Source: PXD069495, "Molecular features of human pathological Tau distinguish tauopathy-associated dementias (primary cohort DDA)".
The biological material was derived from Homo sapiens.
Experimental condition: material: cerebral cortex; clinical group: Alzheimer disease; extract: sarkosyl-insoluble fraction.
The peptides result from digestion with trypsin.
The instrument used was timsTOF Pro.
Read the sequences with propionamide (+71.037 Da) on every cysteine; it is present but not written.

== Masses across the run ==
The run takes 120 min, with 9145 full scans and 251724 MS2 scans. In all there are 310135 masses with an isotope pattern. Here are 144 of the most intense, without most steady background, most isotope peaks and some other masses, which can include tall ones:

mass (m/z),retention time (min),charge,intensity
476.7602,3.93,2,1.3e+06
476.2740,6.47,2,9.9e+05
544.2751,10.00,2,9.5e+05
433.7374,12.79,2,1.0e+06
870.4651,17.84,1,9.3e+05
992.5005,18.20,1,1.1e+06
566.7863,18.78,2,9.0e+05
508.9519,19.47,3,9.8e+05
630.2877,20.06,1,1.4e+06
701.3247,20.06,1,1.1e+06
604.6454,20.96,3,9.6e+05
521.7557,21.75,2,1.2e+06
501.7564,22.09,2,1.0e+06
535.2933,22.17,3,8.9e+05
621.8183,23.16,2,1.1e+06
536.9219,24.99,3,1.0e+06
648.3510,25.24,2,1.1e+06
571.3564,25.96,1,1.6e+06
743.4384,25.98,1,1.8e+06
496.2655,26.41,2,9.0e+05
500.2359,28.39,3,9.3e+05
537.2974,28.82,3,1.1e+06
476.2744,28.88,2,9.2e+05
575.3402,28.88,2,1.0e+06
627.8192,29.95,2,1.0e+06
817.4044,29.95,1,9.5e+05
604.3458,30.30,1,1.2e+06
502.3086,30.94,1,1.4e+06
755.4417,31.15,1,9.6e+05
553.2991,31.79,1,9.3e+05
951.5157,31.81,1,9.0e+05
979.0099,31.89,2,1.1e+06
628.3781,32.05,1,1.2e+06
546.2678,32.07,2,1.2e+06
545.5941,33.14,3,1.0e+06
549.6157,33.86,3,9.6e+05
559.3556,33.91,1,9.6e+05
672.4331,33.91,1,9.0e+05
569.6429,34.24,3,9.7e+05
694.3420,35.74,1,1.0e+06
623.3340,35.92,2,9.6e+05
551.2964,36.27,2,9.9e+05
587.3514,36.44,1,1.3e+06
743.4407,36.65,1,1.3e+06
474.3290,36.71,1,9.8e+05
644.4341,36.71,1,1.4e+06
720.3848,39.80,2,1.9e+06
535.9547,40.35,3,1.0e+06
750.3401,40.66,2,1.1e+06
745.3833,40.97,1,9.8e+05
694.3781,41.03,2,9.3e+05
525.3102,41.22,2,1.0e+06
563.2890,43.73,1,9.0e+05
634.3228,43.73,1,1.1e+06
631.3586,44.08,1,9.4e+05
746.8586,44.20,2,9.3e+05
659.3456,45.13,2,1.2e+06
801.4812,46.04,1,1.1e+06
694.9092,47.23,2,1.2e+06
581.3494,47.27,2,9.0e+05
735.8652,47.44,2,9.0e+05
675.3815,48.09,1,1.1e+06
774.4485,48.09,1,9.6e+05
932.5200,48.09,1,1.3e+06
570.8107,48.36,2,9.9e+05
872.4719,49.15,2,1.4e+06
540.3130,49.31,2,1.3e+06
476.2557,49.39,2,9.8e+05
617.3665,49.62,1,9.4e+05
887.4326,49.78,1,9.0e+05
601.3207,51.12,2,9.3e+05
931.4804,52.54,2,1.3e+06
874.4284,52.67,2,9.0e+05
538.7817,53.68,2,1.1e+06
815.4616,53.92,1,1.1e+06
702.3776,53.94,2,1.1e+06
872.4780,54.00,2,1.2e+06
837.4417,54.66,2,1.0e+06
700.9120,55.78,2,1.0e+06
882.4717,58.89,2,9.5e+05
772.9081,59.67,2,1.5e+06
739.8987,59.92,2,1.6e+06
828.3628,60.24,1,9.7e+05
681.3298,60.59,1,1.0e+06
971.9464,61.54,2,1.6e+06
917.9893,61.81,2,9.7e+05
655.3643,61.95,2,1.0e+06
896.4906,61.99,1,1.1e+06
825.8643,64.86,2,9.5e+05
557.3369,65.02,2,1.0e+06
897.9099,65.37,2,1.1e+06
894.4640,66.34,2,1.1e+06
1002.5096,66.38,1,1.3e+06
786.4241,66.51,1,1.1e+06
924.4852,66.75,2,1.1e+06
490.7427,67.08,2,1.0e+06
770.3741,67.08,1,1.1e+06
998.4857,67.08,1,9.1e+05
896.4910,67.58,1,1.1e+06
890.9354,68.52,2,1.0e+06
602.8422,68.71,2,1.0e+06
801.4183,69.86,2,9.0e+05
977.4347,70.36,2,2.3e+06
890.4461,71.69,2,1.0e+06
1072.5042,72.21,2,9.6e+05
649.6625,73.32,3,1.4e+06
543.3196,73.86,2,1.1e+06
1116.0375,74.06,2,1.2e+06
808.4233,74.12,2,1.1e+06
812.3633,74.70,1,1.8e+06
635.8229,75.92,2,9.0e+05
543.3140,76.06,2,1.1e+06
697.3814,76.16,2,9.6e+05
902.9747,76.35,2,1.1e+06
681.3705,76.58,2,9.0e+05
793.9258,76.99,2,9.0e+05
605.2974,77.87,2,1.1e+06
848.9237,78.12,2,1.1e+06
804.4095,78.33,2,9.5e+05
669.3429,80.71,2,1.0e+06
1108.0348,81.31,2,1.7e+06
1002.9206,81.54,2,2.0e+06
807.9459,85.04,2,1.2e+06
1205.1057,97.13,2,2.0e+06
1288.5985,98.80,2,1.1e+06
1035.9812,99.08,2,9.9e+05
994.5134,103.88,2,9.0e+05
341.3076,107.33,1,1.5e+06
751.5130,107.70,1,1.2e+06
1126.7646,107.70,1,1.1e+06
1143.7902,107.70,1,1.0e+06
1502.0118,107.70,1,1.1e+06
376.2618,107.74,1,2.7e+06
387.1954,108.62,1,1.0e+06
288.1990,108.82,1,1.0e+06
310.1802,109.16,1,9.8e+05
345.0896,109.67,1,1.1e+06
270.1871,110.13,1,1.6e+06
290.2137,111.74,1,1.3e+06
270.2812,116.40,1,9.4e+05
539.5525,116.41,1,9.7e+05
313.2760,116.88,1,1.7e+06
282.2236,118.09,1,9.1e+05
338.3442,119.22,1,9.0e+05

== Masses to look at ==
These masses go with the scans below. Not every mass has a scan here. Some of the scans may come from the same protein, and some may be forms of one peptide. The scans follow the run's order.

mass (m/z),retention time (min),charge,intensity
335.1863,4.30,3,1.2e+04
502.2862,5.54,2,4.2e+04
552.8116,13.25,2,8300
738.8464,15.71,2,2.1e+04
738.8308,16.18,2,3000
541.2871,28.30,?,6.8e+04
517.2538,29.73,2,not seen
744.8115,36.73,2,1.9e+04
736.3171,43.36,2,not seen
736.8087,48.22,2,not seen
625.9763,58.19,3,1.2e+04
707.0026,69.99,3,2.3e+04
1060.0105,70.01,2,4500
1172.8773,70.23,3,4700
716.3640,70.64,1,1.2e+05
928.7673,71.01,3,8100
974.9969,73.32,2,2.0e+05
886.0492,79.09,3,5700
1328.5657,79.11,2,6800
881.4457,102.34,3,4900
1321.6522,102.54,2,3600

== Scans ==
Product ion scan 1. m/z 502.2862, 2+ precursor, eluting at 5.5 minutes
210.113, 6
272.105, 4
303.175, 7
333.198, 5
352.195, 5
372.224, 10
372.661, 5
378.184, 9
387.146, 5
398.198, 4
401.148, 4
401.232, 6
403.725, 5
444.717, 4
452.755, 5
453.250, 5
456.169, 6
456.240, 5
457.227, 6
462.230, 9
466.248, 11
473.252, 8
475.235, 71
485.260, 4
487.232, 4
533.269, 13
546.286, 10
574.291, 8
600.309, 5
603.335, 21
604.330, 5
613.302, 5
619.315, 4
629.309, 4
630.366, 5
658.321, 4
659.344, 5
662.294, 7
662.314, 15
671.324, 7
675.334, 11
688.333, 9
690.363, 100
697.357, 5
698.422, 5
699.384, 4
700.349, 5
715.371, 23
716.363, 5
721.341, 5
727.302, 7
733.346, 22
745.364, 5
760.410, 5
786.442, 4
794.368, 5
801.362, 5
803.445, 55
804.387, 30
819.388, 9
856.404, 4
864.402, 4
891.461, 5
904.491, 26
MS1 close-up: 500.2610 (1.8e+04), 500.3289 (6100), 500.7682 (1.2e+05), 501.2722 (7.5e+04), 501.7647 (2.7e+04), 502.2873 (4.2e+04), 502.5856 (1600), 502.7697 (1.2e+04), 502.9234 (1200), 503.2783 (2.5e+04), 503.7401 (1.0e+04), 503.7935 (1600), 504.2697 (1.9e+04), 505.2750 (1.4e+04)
Interpretation: VTISKPCGK
Confidence in the match: firm
Protein: Pleiotrophin (PTN, P21246)
Labelled peaks: 690.363 (y6); 475.235 (y4); 803.445 (y7); 904.491 (y8); 603.335 (y5); 378.184 (y3); 457.227 (y4-H2O); 401.232 (b4); 452.755 (y8++); 272.105 (internal-PC); 487.232 (internal-SKPC)

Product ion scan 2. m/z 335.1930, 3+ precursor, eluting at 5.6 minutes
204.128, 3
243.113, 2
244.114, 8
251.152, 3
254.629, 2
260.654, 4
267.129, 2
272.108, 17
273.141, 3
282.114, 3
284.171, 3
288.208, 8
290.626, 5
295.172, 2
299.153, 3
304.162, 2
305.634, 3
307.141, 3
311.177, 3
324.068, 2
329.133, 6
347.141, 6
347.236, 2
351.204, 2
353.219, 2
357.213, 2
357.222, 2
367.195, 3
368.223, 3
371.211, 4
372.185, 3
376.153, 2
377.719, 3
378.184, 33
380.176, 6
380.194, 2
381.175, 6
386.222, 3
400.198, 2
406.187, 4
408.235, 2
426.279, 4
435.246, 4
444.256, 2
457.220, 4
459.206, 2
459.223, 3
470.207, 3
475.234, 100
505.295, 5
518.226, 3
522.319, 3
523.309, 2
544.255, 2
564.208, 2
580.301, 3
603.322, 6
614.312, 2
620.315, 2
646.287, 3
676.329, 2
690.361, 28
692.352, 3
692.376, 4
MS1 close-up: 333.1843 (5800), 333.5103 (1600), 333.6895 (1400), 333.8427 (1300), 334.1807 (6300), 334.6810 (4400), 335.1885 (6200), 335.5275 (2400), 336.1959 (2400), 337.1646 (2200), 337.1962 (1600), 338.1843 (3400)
The same neutral mass as scan 1, at another charge and at about the same time. Shared peaks include that scan's y3, y4, y5 and y6.
Interpretation: VTISKPCGK
Confidence in the match: good
Protein: Pleiotrophin (PTN, P21246)
Labelled peaks: 475.234 (y4); 378.184 (y3); 690.361 (y6); 272.108 (internal-PC); 603.322 (y5); 457.220 (y4-H2O); 400.198 (internal-KPC)

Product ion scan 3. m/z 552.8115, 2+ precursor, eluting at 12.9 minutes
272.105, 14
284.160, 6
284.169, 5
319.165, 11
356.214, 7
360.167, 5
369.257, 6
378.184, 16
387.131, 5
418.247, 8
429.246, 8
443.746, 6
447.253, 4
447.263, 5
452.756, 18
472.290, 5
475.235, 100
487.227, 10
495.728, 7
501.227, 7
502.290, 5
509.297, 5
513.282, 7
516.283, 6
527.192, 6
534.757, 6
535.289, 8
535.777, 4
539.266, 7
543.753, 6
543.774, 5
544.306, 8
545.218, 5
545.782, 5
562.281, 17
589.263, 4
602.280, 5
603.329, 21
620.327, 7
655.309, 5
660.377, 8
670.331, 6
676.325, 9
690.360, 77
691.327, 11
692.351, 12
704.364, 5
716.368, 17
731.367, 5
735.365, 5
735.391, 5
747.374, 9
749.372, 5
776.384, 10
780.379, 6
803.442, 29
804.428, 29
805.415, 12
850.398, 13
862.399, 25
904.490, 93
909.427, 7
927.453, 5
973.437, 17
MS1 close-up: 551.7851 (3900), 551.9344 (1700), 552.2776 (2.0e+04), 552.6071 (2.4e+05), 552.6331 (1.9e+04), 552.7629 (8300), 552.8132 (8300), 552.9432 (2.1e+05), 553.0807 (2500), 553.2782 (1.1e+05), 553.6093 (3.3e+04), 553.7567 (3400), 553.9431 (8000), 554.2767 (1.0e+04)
Compared with scan 1, this peptide measures about 101.05 Da heavier. The peaks in common include scan 1's y3, y4, y5, y6, y7, y8 and y8++. Moved by the same mass: scan 1's b4 to 502.290 (b5 here).
Interpretation: TVTISKPCGK
Confidence in the match: firm
Protein: Pleiotrophin (PTN, P21246)
Labelled peaks: 475.235 (y4); 904.490 (y8); 690.360 (y6); 803.442 (y7); 603.329 (y5); 452.756 (y8++); 378.184 (y3); 272.105 (internal-PC); 284.160 (b3-H2O); 443.746 (y8-H2O++); 502.290 (b5)

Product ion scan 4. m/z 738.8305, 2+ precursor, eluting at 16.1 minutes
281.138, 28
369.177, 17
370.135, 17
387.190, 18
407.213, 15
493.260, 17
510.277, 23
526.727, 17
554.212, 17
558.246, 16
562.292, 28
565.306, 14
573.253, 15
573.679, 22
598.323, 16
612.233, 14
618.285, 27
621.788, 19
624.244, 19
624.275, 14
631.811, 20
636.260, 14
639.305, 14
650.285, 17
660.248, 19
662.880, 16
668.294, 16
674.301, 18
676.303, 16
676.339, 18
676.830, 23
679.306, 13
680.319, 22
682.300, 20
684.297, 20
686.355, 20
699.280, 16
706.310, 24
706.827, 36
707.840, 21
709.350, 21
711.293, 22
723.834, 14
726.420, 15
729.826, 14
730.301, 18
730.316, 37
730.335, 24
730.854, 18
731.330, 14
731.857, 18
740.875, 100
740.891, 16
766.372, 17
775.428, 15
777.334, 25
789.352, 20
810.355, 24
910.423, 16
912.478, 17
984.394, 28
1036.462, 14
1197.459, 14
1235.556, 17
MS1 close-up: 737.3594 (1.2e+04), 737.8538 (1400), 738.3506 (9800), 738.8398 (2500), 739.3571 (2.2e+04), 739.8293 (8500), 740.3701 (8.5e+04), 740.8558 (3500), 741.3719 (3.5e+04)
Interpretation: IGQGHCVSGM[Oxidation]GMGR
Confidence in the match: tentative
Competing matches: IGQGHCVSGMGM[Oxidation]GR [tentative]
Protein: Fibrillin-1 (FBN1, P35555)
Labelled peaks, assuming the first: 730.316 (p-NH3++); 984.394 (y9); 810.355 (y8); 711.293 (y7); 682.300 (y13++); 766.372 (b7); 493.260 (b5); 910.423 (b9); 729.826 (p-H2O++)

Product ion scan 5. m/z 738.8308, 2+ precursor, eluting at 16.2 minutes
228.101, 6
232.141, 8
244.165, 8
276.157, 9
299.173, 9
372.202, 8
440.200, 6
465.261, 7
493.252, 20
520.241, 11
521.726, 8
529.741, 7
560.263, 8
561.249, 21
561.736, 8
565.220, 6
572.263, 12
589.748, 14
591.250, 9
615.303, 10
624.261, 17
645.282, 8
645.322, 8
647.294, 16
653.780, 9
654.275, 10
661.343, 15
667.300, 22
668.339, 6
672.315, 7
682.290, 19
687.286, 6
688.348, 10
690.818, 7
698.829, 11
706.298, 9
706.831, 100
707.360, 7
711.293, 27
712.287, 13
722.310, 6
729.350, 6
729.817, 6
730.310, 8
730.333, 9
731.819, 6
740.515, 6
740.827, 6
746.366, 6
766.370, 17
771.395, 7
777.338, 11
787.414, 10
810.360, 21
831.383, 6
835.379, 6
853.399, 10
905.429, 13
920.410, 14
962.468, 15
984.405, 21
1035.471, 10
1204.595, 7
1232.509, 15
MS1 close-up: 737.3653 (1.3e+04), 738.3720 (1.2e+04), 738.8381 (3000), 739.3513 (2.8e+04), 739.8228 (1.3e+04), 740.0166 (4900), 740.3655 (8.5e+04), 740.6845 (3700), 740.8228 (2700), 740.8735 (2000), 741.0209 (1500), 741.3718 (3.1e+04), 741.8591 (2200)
Interpretation: IGQGHCVSGMGM[Oxidation]GR
Confidence in the match: tentative
Competing matches: IGQGHCVSGM[Oxidation]GMGR [tentative]
Protein: Fibrillin-1 (FBN1, P35555)
Labelled peaks, assuming the first: 706.831 (p-CH4SO++); 711.293 (y7); 667.300 (b6); 810.360 (y8); 984.405 (y9); 493.252 (b5); 682.290 (y13++); 766.370 (b7); 624.261 (y6); 647.294 (y7-CH4SO); 920.410 (y9-CH4SO); 589.748 (y11++); 853.399 (b8); 299.173 (b3); 653.780 (y12++); 372.202 (y4-CH4SO); 232.141 (y2); 560.263 (y6-CH4SO); 730.310 (p-NH3++); 465.261 (a5); 746.366 (y8-CH4SO)
Probable second peptide in the scan: LEEAEKAADESER [z=2] - 520.241 (y4); 706.298 (y6); 771.395 (b7); 777.338 (y7); 905.429 (y8)

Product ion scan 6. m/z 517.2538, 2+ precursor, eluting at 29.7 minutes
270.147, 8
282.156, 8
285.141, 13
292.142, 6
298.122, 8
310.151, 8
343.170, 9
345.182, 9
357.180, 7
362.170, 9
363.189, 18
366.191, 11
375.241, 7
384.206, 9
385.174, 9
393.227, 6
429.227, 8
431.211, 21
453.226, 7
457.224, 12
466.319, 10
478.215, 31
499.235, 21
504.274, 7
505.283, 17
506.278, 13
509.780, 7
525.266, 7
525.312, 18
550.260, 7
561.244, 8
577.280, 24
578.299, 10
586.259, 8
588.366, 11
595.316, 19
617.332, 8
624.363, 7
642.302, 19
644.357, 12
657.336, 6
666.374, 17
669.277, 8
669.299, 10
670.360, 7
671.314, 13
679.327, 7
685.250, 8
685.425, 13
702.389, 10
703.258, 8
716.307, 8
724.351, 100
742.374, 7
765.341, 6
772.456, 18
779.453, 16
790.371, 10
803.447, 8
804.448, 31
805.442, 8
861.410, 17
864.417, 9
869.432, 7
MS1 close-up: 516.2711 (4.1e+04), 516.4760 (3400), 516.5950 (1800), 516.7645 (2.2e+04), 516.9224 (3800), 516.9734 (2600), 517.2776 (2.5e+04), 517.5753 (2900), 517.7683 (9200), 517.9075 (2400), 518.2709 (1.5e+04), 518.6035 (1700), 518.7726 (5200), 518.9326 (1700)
Interpretation: ATHFVDSEK
Confidence in the match: firm
Protein: 3-hydroxyisobutyryl-CoA hydrolase, mitochondrial (HIBCH, Q6NVY1)
Labelled peaks: 724.351 (y6); 478.215 (y4); 577.280 (y5); 431.211 (y7++); 363.189 (y3); 861.410 (y7); 671.314 (b6); 457.224 (b4); 345.182 (y3-H2O); 384.206 (internal-HFV); 362.170 (internal-FVD); 310.151 (b3); 282.156 (a3); 429.227 (a4); 292.142 (b3-H2O)

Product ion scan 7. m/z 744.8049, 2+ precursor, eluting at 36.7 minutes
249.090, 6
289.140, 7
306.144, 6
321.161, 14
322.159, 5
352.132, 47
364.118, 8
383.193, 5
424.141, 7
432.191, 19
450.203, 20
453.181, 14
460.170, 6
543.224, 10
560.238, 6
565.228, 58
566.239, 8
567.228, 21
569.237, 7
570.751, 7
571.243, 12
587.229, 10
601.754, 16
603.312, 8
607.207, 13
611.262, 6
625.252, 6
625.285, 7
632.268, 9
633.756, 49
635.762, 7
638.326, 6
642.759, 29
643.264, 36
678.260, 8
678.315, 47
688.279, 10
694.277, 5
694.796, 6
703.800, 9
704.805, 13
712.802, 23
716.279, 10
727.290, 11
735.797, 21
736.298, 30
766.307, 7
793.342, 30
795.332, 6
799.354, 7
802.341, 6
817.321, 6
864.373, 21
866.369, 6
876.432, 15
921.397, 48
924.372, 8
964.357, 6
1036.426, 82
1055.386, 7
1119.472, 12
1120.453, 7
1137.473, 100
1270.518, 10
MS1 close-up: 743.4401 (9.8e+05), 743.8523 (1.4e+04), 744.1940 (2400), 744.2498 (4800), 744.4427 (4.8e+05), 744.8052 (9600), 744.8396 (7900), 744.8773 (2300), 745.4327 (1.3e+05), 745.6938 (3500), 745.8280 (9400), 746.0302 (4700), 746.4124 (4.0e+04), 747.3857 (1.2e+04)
Interpretation: GFM[Oxidation]TN[Deamidated]GADIDECK
Confidence in the match: firm
Protein: Fibrillin-1 (FBN1, P35555)
Labelled peaks: 1137.473 (y10); 1036.426 (y9); 565.228 (y4); 633.756 (y11-H2O++); 921.397 (y8); 678.315 (y5); 352.132 (b3); 643.264 (y11++ 13C); 736.298 (p-NH3++); 793.342 (y6); 642.759 (y11++); 712.802 (p-CH4SO++); 864.373 (y7); 735.797 (p-H2O++); 450.203 (y3); 432.191 (y3-H2O); 453.181 (b4); 321.161 (y2); 607.207 (b6-H2O); 1119.472 (y10-H2O); 716.279 (y12++); 632.268 (b7-CH4SO); 678.260 (b7-H2O); 924.372 (b9); 364.118 (internal-M[Oxidation]TN[Deamidated]); 569.237 (y10++); 1120.453 (y10-NH3); 560.238 (y10-H2O++); 249.090 (internal-M[Oxidation]T)

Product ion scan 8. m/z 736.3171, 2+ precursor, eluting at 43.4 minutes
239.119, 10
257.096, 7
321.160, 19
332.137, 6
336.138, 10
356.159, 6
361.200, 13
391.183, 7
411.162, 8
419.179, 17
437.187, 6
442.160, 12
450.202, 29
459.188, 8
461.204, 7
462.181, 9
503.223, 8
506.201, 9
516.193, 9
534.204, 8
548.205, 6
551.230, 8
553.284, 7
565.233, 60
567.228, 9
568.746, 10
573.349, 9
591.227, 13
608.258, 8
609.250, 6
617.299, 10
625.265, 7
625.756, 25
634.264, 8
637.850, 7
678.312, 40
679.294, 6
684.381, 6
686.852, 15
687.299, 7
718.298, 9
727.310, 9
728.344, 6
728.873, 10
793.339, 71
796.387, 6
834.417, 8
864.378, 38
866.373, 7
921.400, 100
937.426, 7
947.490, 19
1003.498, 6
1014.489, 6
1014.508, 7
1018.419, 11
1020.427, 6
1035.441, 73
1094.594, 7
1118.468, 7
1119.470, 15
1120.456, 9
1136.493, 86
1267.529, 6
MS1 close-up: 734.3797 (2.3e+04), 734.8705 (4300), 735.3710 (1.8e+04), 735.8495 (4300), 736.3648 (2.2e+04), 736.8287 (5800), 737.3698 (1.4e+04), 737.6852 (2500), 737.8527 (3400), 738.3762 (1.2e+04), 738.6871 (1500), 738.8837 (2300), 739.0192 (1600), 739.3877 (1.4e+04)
Relative to scan 7, this peptide measures about 16.98 Da lighter. Recurring here: that scan's y2, y3, y4, y5, y6, y7 and y8. Shifted by that mass, divided by the ion's charge: that scan's y11++ to 634.264.
Interpretation: GFMTNGADIDECK
Confidence in the match: firm
Protein: Fibrillin-1 (FBN1, P35555)
Labelled peaks: 921.400 (y8); 1136.493 (y10); 1035.441 (y9); 793.339 (y6); 565.233 (y4); 678.312 (y5); 864.378 (y7); 450.202 (y3); 625.756 (y11-NH3++); 321.160 (y2); 419.179 (b4-H2O); 1119.470 (y10-NH3); 591.227 (b6-NH3); 1018.419 (y9-NH3); 336.138 (b3); 568.746 (y10++); 727.310 (p-H2O++); 534.204 (b5-NH3); 551.230 (b5); 608.258 (b6); 634.264 (y11++); 625.265 (y11-H2O++); 1118.468 (y10-H2O); 461.204 (y8++); 1267.529 (y11); 437.187 (b4); 679.294 (b7); 548.205 (y4-NH3)

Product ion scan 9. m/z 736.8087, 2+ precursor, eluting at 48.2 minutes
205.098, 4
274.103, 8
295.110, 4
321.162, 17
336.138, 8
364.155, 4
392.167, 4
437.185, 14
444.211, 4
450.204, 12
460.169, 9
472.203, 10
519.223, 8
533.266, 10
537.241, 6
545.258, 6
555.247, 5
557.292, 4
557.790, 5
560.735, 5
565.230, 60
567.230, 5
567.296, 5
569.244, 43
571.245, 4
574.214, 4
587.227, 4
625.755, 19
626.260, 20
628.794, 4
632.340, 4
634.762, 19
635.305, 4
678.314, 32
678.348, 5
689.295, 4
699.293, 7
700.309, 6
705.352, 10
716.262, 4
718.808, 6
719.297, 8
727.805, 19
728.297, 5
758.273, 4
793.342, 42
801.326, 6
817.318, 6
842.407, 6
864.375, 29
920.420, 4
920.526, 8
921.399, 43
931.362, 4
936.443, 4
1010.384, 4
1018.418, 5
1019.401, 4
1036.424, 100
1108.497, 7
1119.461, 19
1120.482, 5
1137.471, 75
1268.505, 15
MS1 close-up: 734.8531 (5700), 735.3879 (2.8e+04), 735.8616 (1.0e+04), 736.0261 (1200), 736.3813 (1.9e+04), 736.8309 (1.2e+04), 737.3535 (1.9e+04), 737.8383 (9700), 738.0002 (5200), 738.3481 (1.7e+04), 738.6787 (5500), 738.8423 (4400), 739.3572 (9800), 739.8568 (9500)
Relative to scan 8, the neutral mass is about 0.98 Da heavier. The peaks in common include that scan's b4, y2, y3, y4, y5, y6, y7 and y8. Moved by the same mass, divided by the ion's charge: that scan's y9 to 1036.424, y10 to 1137.471, y10++ to 569.244, y11 to 1268.505, y11++ to 634.762.
Interpretation: GFMTN[Deamidated]GADIDECK
Confidence in the match: firm
Protein: Fibrillin-1 (FBN1, P35555)
Labelled peaks: 1036.424 (y9); 1137.471 (y10); 565.230 (y4); 921.399 (y8); 569.244 (y10++); 793.342 (y6); 678.314 (y5); 864.375 (y7); 626.260 (y11-H2O++ 13C); 634.762 (y11++); 727.805 (p-H2O++); 1119.461 (y10-H2O); 625.755 (y11-H2O++); 321.162 (y2); 1268.505 (y11); 437.185 (b4); 450.204 (y3); 336.138 (b3); 274.103 (internal-TN[Deamidated]G); 699.293 (y12-H2O++); 728.297 (p-NH3++); 1018.418 (y9-H2O); 560.735 (y10-NH3++); 1019.401 (y9-NH3); 205.098 (b2)

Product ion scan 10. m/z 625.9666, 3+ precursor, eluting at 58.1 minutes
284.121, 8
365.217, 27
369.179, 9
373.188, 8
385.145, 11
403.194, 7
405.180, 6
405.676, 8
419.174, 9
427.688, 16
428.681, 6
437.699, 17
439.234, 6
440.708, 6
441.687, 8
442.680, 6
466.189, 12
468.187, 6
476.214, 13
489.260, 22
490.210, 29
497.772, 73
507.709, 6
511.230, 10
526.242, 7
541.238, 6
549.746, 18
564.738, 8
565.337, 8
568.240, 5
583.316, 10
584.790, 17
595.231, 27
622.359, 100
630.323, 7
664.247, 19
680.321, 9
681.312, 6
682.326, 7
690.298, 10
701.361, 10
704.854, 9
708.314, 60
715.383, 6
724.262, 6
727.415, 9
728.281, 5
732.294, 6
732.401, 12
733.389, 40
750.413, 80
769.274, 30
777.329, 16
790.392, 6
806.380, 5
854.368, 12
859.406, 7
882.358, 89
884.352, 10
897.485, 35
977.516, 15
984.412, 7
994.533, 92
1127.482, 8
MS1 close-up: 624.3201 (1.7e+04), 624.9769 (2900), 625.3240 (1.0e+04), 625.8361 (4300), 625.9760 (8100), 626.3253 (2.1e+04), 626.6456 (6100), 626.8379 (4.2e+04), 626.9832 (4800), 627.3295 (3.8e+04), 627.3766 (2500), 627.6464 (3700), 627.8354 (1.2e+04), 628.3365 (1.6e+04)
Interpretation: GPHCEICPFQGTVAFK
Confidence in the match: firm
Protein: Fibrillin-1 (FBN1, P35555)
Labelled peaks: 622.359 (y6); 994.533 (y9); 882.358 (b7); 750.413 (y7); 497.772 (y9++); 708.314 (b6); 733.389 (y7-NH3); 897.485 (y8); 490.210 (b8++); 365.217 (y3); 595.231 (b5); 489.260 (y9-NH3++); 584.790 (y10++); 977.516 (y9-NH3); 854.368 (a7); 732.401 (y7-H2O); 466.189 (b4); 690.298 (b6-H2O); 419.174 (internal-CPF); 680.321 (a6); 565.337 (y5); 373.188 (internal-PFQ); 441.687 (b7++); 630.323 (internal-PFQGTV)

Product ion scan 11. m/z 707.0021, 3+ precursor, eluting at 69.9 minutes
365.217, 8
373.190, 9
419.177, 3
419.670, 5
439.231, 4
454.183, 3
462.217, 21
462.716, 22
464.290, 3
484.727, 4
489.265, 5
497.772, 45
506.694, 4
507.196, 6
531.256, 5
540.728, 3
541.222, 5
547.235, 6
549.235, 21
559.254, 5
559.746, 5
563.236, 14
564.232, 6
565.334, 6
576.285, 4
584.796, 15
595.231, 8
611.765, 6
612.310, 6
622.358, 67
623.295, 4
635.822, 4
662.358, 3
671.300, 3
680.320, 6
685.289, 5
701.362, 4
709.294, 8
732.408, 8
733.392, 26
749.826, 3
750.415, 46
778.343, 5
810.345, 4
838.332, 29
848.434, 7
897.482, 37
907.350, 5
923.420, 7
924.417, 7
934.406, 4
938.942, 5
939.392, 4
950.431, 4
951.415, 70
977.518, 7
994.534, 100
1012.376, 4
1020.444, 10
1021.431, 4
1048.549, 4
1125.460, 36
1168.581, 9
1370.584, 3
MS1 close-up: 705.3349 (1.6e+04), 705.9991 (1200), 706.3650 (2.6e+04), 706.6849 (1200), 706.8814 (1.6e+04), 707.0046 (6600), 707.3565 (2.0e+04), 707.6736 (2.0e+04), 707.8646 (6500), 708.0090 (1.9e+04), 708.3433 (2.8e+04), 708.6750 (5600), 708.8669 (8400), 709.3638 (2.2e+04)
Against scan 10, the neutral mass is about 243.11 Da heavier. The peaks in common include scan 10's y3, y5, y6, y7, y8, y9, y9++ and y10++. Moved by the same mass, divided by the ion's charge: scan 10's b4 to 709.294 (b6 here), b5 to 838.332 (b7 here), b6 to 951.415 (b8 here), b7 to 1125.460 (b9 here), b7++ to 563.236 (b9++ here).
Interpretation: GWGPHCEICPFQGTVAFK
Confidence in the match: firm
Protein: Fibrillin-1 (FBN1, P35555)
Labelled peaks: 994.534 (y9); 951.415 (b8); 622.358 (y6); 750.415 (y7); 497.772 (y9++); 897.482 (y8); 1125.460 (b9); 838.332 (b7); 733.392 (y7-NH3); 584.796 (y10++); 563.236 (b9++); 1168.581 (y10); 373.190 (internal-PFQ); 732.408 (y7-H2O); 365.217 (y3); 709.294 (b6); 977.518 (y9-NH3); 924.417 (a8 13C); 923.420 (a8); 611.765 (b10++); 565.334 (y5); 547.235 (internal-CPFQ); 685.289 (b11++); 419.670 (b7++); 489.265 (y9-NH3++); 531.256 (internal-PFQGT); 576.285 (y10-NH3++); 419.177 (internal-CPF); 464.290 (y4)

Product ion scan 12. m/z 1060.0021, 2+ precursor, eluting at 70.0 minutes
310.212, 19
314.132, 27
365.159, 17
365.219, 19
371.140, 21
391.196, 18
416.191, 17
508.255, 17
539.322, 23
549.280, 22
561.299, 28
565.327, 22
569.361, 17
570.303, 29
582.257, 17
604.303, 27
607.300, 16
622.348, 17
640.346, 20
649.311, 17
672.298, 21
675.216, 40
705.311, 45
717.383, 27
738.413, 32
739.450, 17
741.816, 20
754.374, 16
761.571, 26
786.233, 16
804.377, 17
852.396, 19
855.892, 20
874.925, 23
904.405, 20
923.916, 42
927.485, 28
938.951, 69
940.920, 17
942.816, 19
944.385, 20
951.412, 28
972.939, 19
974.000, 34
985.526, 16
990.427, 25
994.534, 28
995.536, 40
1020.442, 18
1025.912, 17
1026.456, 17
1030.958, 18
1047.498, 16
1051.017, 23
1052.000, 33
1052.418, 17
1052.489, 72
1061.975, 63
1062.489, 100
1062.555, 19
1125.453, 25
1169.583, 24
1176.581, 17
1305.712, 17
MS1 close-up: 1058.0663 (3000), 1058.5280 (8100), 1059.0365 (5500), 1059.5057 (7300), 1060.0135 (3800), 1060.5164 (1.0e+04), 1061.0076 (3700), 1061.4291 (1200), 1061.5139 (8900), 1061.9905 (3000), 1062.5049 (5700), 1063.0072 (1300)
Same neutral mass as scan 11, in a different charge state and at about the same time. Shared peaks include scan 11's b8, b9, y3, y5, y6 and y9.
Interpretation: GWGPHCEICPFQGTVAFK
Confidence in the match: good
Protein: Fibrillin-1 (FBN1, P35555)
Labelled peaks: 951.412 (b8); 994.534 (y9); 1125.453 (b9); 565.327 (y5); 904.405 (b16-H2O++); 365.219 (y3); 852.396 (y14-H2O++); 622.348 (y6)

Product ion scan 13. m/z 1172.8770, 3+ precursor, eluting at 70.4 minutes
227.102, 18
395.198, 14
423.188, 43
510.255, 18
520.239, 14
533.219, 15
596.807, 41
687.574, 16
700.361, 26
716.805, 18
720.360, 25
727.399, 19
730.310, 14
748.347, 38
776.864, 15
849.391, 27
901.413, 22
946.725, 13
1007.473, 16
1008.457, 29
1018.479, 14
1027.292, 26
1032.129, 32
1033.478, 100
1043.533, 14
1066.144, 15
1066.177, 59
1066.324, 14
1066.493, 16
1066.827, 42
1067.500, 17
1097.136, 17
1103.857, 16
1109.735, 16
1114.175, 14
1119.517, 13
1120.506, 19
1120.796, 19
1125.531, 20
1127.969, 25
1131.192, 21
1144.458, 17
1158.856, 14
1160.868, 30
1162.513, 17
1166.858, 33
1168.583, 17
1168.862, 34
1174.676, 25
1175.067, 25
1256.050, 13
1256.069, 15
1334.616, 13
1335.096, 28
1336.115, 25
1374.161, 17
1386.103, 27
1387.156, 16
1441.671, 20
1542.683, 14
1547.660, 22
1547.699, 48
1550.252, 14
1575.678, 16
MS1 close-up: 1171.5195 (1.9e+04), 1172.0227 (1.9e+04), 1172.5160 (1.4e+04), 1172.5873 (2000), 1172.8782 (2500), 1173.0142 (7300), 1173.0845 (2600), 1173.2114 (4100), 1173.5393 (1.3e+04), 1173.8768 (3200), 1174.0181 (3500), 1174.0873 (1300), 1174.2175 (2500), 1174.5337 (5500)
Interpretation: TGYTPDITGTSCVDLNECNQAPKPCNFICK
Confidence in the match: tentative
Protein: Fibrillin-1 (FBN1, P35555), if the peptide is right
Labelled peaks: 1547.699 (y26++); 423.188 (b4); 748.347 (b7); 1166.858 (p-H2O+++); 849.391 (b8); 720.360 (a7); 1441.671 (y24++); 1066.493 (y17-H2O++); 1007.473 (b10); 520.239 (b5); 1334.616 (y22++)

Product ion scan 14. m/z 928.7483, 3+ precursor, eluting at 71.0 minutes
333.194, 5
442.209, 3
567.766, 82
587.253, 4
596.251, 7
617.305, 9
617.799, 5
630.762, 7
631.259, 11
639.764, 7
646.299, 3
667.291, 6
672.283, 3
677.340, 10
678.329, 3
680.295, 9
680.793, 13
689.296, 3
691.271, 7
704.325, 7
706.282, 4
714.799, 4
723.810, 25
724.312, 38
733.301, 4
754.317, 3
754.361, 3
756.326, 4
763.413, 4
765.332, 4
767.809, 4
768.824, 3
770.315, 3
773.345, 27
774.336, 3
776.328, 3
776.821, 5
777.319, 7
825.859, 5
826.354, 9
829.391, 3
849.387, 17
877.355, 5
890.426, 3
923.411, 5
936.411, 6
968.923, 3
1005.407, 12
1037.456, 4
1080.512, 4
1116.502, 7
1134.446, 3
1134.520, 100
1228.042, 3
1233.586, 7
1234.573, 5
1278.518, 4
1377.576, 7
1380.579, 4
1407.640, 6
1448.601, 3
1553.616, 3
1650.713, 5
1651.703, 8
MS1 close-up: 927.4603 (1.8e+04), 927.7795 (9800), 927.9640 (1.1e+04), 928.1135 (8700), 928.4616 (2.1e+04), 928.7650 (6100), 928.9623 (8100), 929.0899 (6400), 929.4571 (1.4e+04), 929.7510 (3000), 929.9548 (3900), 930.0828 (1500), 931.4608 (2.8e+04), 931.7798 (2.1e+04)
Interpretation: KSDCGEWQWSVCVPTSGDCGLGTR
Confidence in the match: firm
Protein: Pleiotrophin (PTN, P21246)
Labelled peaks: 1134.520 (y11); 567.766 (y11++); 849.387 (y8); 680.793 (b11-NH3++); 1005.407 (b8); 631.259 (b10-NH3++); 677.340 (y6); 617.305 (y12++); 680.295 (b11-H2O++); 826.354 (b13++ 13C); 1651.703 (b13 13C); 704.325 (y13++); 639.764 (b10++); 630.762 (b10-H2O++); 691.271 (b6); 596.251 (b9++); 1233.586 (y12); 1377.576 (b11); 1116.502 (y11-H2O); 936.411 (y9); 1407.640 (y13); 877.355 (b7); 1650.713 (b13); 825.859 (b13++); 333.194 (y3); 1037.456 (y10); 587.253 (b9-H2O++); 767.809 (b12-NH3++); 1278.518 (b10); 776.328 (b12++); 890.426 (y16++); 689.296 (b11++)

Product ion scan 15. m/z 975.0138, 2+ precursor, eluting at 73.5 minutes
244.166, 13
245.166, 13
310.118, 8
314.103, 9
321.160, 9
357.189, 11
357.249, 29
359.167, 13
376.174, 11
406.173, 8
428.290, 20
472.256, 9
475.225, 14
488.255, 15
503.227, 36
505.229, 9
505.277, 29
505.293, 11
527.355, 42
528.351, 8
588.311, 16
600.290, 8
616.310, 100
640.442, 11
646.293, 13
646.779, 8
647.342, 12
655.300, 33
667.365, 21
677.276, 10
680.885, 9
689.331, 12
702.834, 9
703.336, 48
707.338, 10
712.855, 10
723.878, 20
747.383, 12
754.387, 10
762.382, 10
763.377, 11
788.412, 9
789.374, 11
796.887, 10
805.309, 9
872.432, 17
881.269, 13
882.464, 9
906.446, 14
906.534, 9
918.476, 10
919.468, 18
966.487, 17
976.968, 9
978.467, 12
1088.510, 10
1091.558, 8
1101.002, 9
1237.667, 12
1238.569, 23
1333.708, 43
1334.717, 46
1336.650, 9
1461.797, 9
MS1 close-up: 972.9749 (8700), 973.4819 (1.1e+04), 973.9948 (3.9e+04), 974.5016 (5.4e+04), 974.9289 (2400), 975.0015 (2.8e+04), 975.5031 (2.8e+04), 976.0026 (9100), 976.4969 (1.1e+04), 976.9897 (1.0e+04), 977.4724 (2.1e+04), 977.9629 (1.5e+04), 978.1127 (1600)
Interpretation: LPYNQPGTCYTLVALPK
Confidence in the match: firm
Protein: Coatomer subunit gamma-1 (COPG1, Q9Y678)
Labelled peaks: 616.310 (b5); 1334.717 (y12 13C); 1333.708 (y12); 527.355 (y5); 503.227 (internal-PYNQ); 357.249 (y3); 667.365 (y12++); 428.290 (y4); 966.487 (p-NH3++); 488.255 (b4); 244.166 (y2); 640.442 (y6); 918.476 (y16++); 788.412 (y14++); 1461.797 (y13); 406.173 (internal-YNQ)

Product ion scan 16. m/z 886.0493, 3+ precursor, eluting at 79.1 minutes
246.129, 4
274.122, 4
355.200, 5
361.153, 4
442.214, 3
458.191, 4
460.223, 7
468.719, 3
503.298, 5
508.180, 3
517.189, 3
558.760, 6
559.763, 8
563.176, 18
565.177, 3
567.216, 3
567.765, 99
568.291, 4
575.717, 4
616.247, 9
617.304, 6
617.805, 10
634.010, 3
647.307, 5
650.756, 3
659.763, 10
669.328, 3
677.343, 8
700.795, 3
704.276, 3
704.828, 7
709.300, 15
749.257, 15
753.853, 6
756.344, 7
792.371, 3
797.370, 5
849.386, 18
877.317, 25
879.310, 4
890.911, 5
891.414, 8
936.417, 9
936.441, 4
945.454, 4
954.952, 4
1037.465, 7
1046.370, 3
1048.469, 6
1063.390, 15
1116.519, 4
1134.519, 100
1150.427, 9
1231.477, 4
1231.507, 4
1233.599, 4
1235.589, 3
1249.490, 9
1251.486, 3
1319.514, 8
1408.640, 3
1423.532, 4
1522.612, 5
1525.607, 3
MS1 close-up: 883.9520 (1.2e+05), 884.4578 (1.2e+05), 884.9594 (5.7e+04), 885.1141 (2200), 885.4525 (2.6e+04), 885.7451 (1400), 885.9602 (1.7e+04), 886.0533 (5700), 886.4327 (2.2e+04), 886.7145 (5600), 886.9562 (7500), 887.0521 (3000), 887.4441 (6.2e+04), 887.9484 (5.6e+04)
Against scan 14, this peptide measures about 128.10 Da lighter. The peaks in common include scan 14's y6, y8, y9, y10, y11, y11++, y12 and y12++. Shifted by that mass: scan 14's b6 to 563.176 (b5 here), b7 to 749.257 (b6 here), b8 to 877.317 (b7 here), b10 to 1150.427 (b9 here), b11 to 1249.490 (b10 here).
Interpretation: SDCGEWQWSVCVPTSGDCGLGTR
Confidence in the match: firm
Protein: Pleiotrophin (PTN, P21246)
Labelled peaks: 1134.519 (y11); 567.765 (y11++); 877.317 (b7); 563.176 (b5); 849.386 (y8); 749.257 (b6); 1063.390 (b8); 936.417 (y9); 1150.427 (b9); 1249.490 (b10); 677.343 (y6); 460.223 (internal-SVCV); 1037.465 (y10); 617.304 (y12++); 558.760 (y11-H2O++); 753.853 (y14++); 797.370 (y15++); 1522.612 (b12); 503.298 (y5); 274.122 (internal-VC); 1233.599 (y12); 246.129 (internal-VC-CO); 458.191 (internal-PTSGD); 361.153 (internal-SVC); 1231.477 (b10-H2O); 1423.532 (b11); 1116.519 (y11-H2O); 468.719 (y9++); 1046.370 (b8-NH3); 792.371 (y7)

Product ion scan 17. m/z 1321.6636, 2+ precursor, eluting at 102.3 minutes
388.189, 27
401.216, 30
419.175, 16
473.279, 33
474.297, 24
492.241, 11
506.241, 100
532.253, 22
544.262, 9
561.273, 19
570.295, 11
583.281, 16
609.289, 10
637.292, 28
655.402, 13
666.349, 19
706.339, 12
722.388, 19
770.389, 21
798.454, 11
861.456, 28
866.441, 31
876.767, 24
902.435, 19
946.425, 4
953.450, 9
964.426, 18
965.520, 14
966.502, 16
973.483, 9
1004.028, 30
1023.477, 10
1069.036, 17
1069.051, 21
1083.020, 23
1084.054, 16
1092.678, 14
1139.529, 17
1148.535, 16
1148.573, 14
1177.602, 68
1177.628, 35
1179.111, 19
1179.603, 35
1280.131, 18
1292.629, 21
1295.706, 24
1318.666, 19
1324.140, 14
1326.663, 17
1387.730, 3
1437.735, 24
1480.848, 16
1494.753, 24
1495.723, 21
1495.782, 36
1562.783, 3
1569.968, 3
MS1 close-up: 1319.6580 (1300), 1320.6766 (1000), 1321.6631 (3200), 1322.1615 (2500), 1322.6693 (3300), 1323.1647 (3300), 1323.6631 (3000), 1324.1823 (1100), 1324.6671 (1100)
Interpretation: CLFAMPETAIGLFPDVGGGYFLPR
Confidence in the match: good
Protein: 3-hydroxyisobutyryl-CoA hydrolase, mitochondrial (HIBCH, Q6NVY1)
Labelled peaks: 506.241 (b4); 1177.602 (y11); 866.441 (y8); 637.292 (b5); 1437.735 (y13); 1494.753 (y14); 1318.666 (b12); 964.426 (b8); 1069.036 (y20++); 1148.535 (b10); 965.520 (y9); 609.289 (a5); 946.425 (b8-H2O); 1562.783 (b14)

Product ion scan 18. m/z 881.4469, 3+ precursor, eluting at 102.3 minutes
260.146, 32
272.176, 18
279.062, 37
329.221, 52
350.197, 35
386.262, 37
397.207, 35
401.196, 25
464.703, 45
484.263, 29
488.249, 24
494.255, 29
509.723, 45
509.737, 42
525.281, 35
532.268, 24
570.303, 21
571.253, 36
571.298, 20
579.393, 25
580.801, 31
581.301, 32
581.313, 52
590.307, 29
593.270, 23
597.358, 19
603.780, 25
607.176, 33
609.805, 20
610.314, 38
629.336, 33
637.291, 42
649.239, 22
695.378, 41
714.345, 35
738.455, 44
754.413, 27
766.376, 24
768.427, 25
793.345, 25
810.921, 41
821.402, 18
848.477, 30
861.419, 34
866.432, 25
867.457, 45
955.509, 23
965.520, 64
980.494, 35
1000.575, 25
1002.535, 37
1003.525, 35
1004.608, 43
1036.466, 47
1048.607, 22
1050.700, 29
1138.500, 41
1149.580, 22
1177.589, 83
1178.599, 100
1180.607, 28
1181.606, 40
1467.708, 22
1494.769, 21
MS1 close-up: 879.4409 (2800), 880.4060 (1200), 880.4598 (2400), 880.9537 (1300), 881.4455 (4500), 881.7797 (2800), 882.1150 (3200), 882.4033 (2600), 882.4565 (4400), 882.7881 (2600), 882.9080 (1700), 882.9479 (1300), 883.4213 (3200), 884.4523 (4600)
The same neutral mass as scan 17, in a different charge state and at about the same time. Recurring here: scan 17's b5, y9, y11 and y14.
Interpretation: CLFAMPETAIGLFPDVGGGYFLPR
Confidence in the match: good
Protein: 3-hydroxyisobutyryl-CoA hydrolase, mitochondrial (HIBCH, Q6NVY1)
Labelled peaks: 1178.599 (y11 13C); 1177.589 (y11); 965.520 (y9); 637.291 (b5); 695.378 (y5); 1003.525 (y19++); 260.146 (a2); 581.301 (y11-NH3++ 13C); 580.801 (y11-NH3++); 532.268 (y10-NH3++); 1494.769 (y14); 272.176 (y2)

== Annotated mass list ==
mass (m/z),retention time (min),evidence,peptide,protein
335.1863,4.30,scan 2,VTISKPCGK,PTN
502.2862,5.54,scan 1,VTISKPCGK,PTN
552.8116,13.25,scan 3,TVTISKPCGK,PTN
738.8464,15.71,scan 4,IGQGHCVSGM[Oxidation]GMGR (site uncertain),FBN1
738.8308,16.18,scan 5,IGQGHCVSGMGM[Oxidation]GR (site uncertain),FBN1
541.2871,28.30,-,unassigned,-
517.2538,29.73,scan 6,ATHFVDSEK,HIBCH
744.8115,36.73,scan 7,GFM[Oxidation]TN[Deamidated]GADIDECK,FBN1
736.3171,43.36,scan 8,GFMTNGADIDECK,FBN1
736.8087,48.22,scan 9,GFMTN[Deamidated]GADIDECK,FBN1
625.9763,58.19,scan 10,GPHCEICPFQGTVAFK,FBN1
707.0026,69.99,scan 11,GWGPHCEICPFQGTVAFK,FBN1
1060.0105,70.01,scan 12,GWGPHCEICPFQGTVAFK,FBN1
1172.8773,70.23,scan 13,TGYTPDITGTSCVDLNECNQAPKPCNFICK (uncertain),"FBN1, if the peptide is right"
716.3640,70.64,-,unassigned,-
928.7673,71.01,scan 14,KSDCGEWQWSVCVPTSGDCGLGTR,PTN
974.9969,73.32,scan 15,LPYNQPGTCYTLVALPK,COPG1
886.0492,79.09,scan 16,SDCGEWQWSVCVPTSGDCGLGTR,PTN
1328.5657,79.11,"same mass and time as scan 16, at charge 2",SDCGEWQWSVCVPTSGDCGLGTR,PTN
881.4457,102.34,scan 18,CLFAMPETAIGLFPDVGGGYFLPR,HIBCH
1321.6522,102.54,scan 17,CLFAMPETAIGLFPDVGGGYFLPR,HIBCH

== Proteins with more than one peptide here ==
- Scans 1, 2, 3, 14 and 16: 4 peptides of Pleiotrophin (PTN, P21246). These scans cover residues 44-67 and 134-143 of its 168 residues.
- Scans 4, 5, 7, 8, 9, 10, 11 and 12: 4 peptides of Fibrillin-1 (FBN1, P35555). These scans cover residues 2370-2387, 2395-2407 and 2681-2694 of its 2871 residues. Scan 13 may belong here too.
- Scans 6, 17 and 18: 2 peptides of 3-hydroxyisobutyryl-CoA hydrolase, mitochondrial (HIBCH, Q6NVY1). These scans cover residues 163-186 and 213-221 of its 386 residues.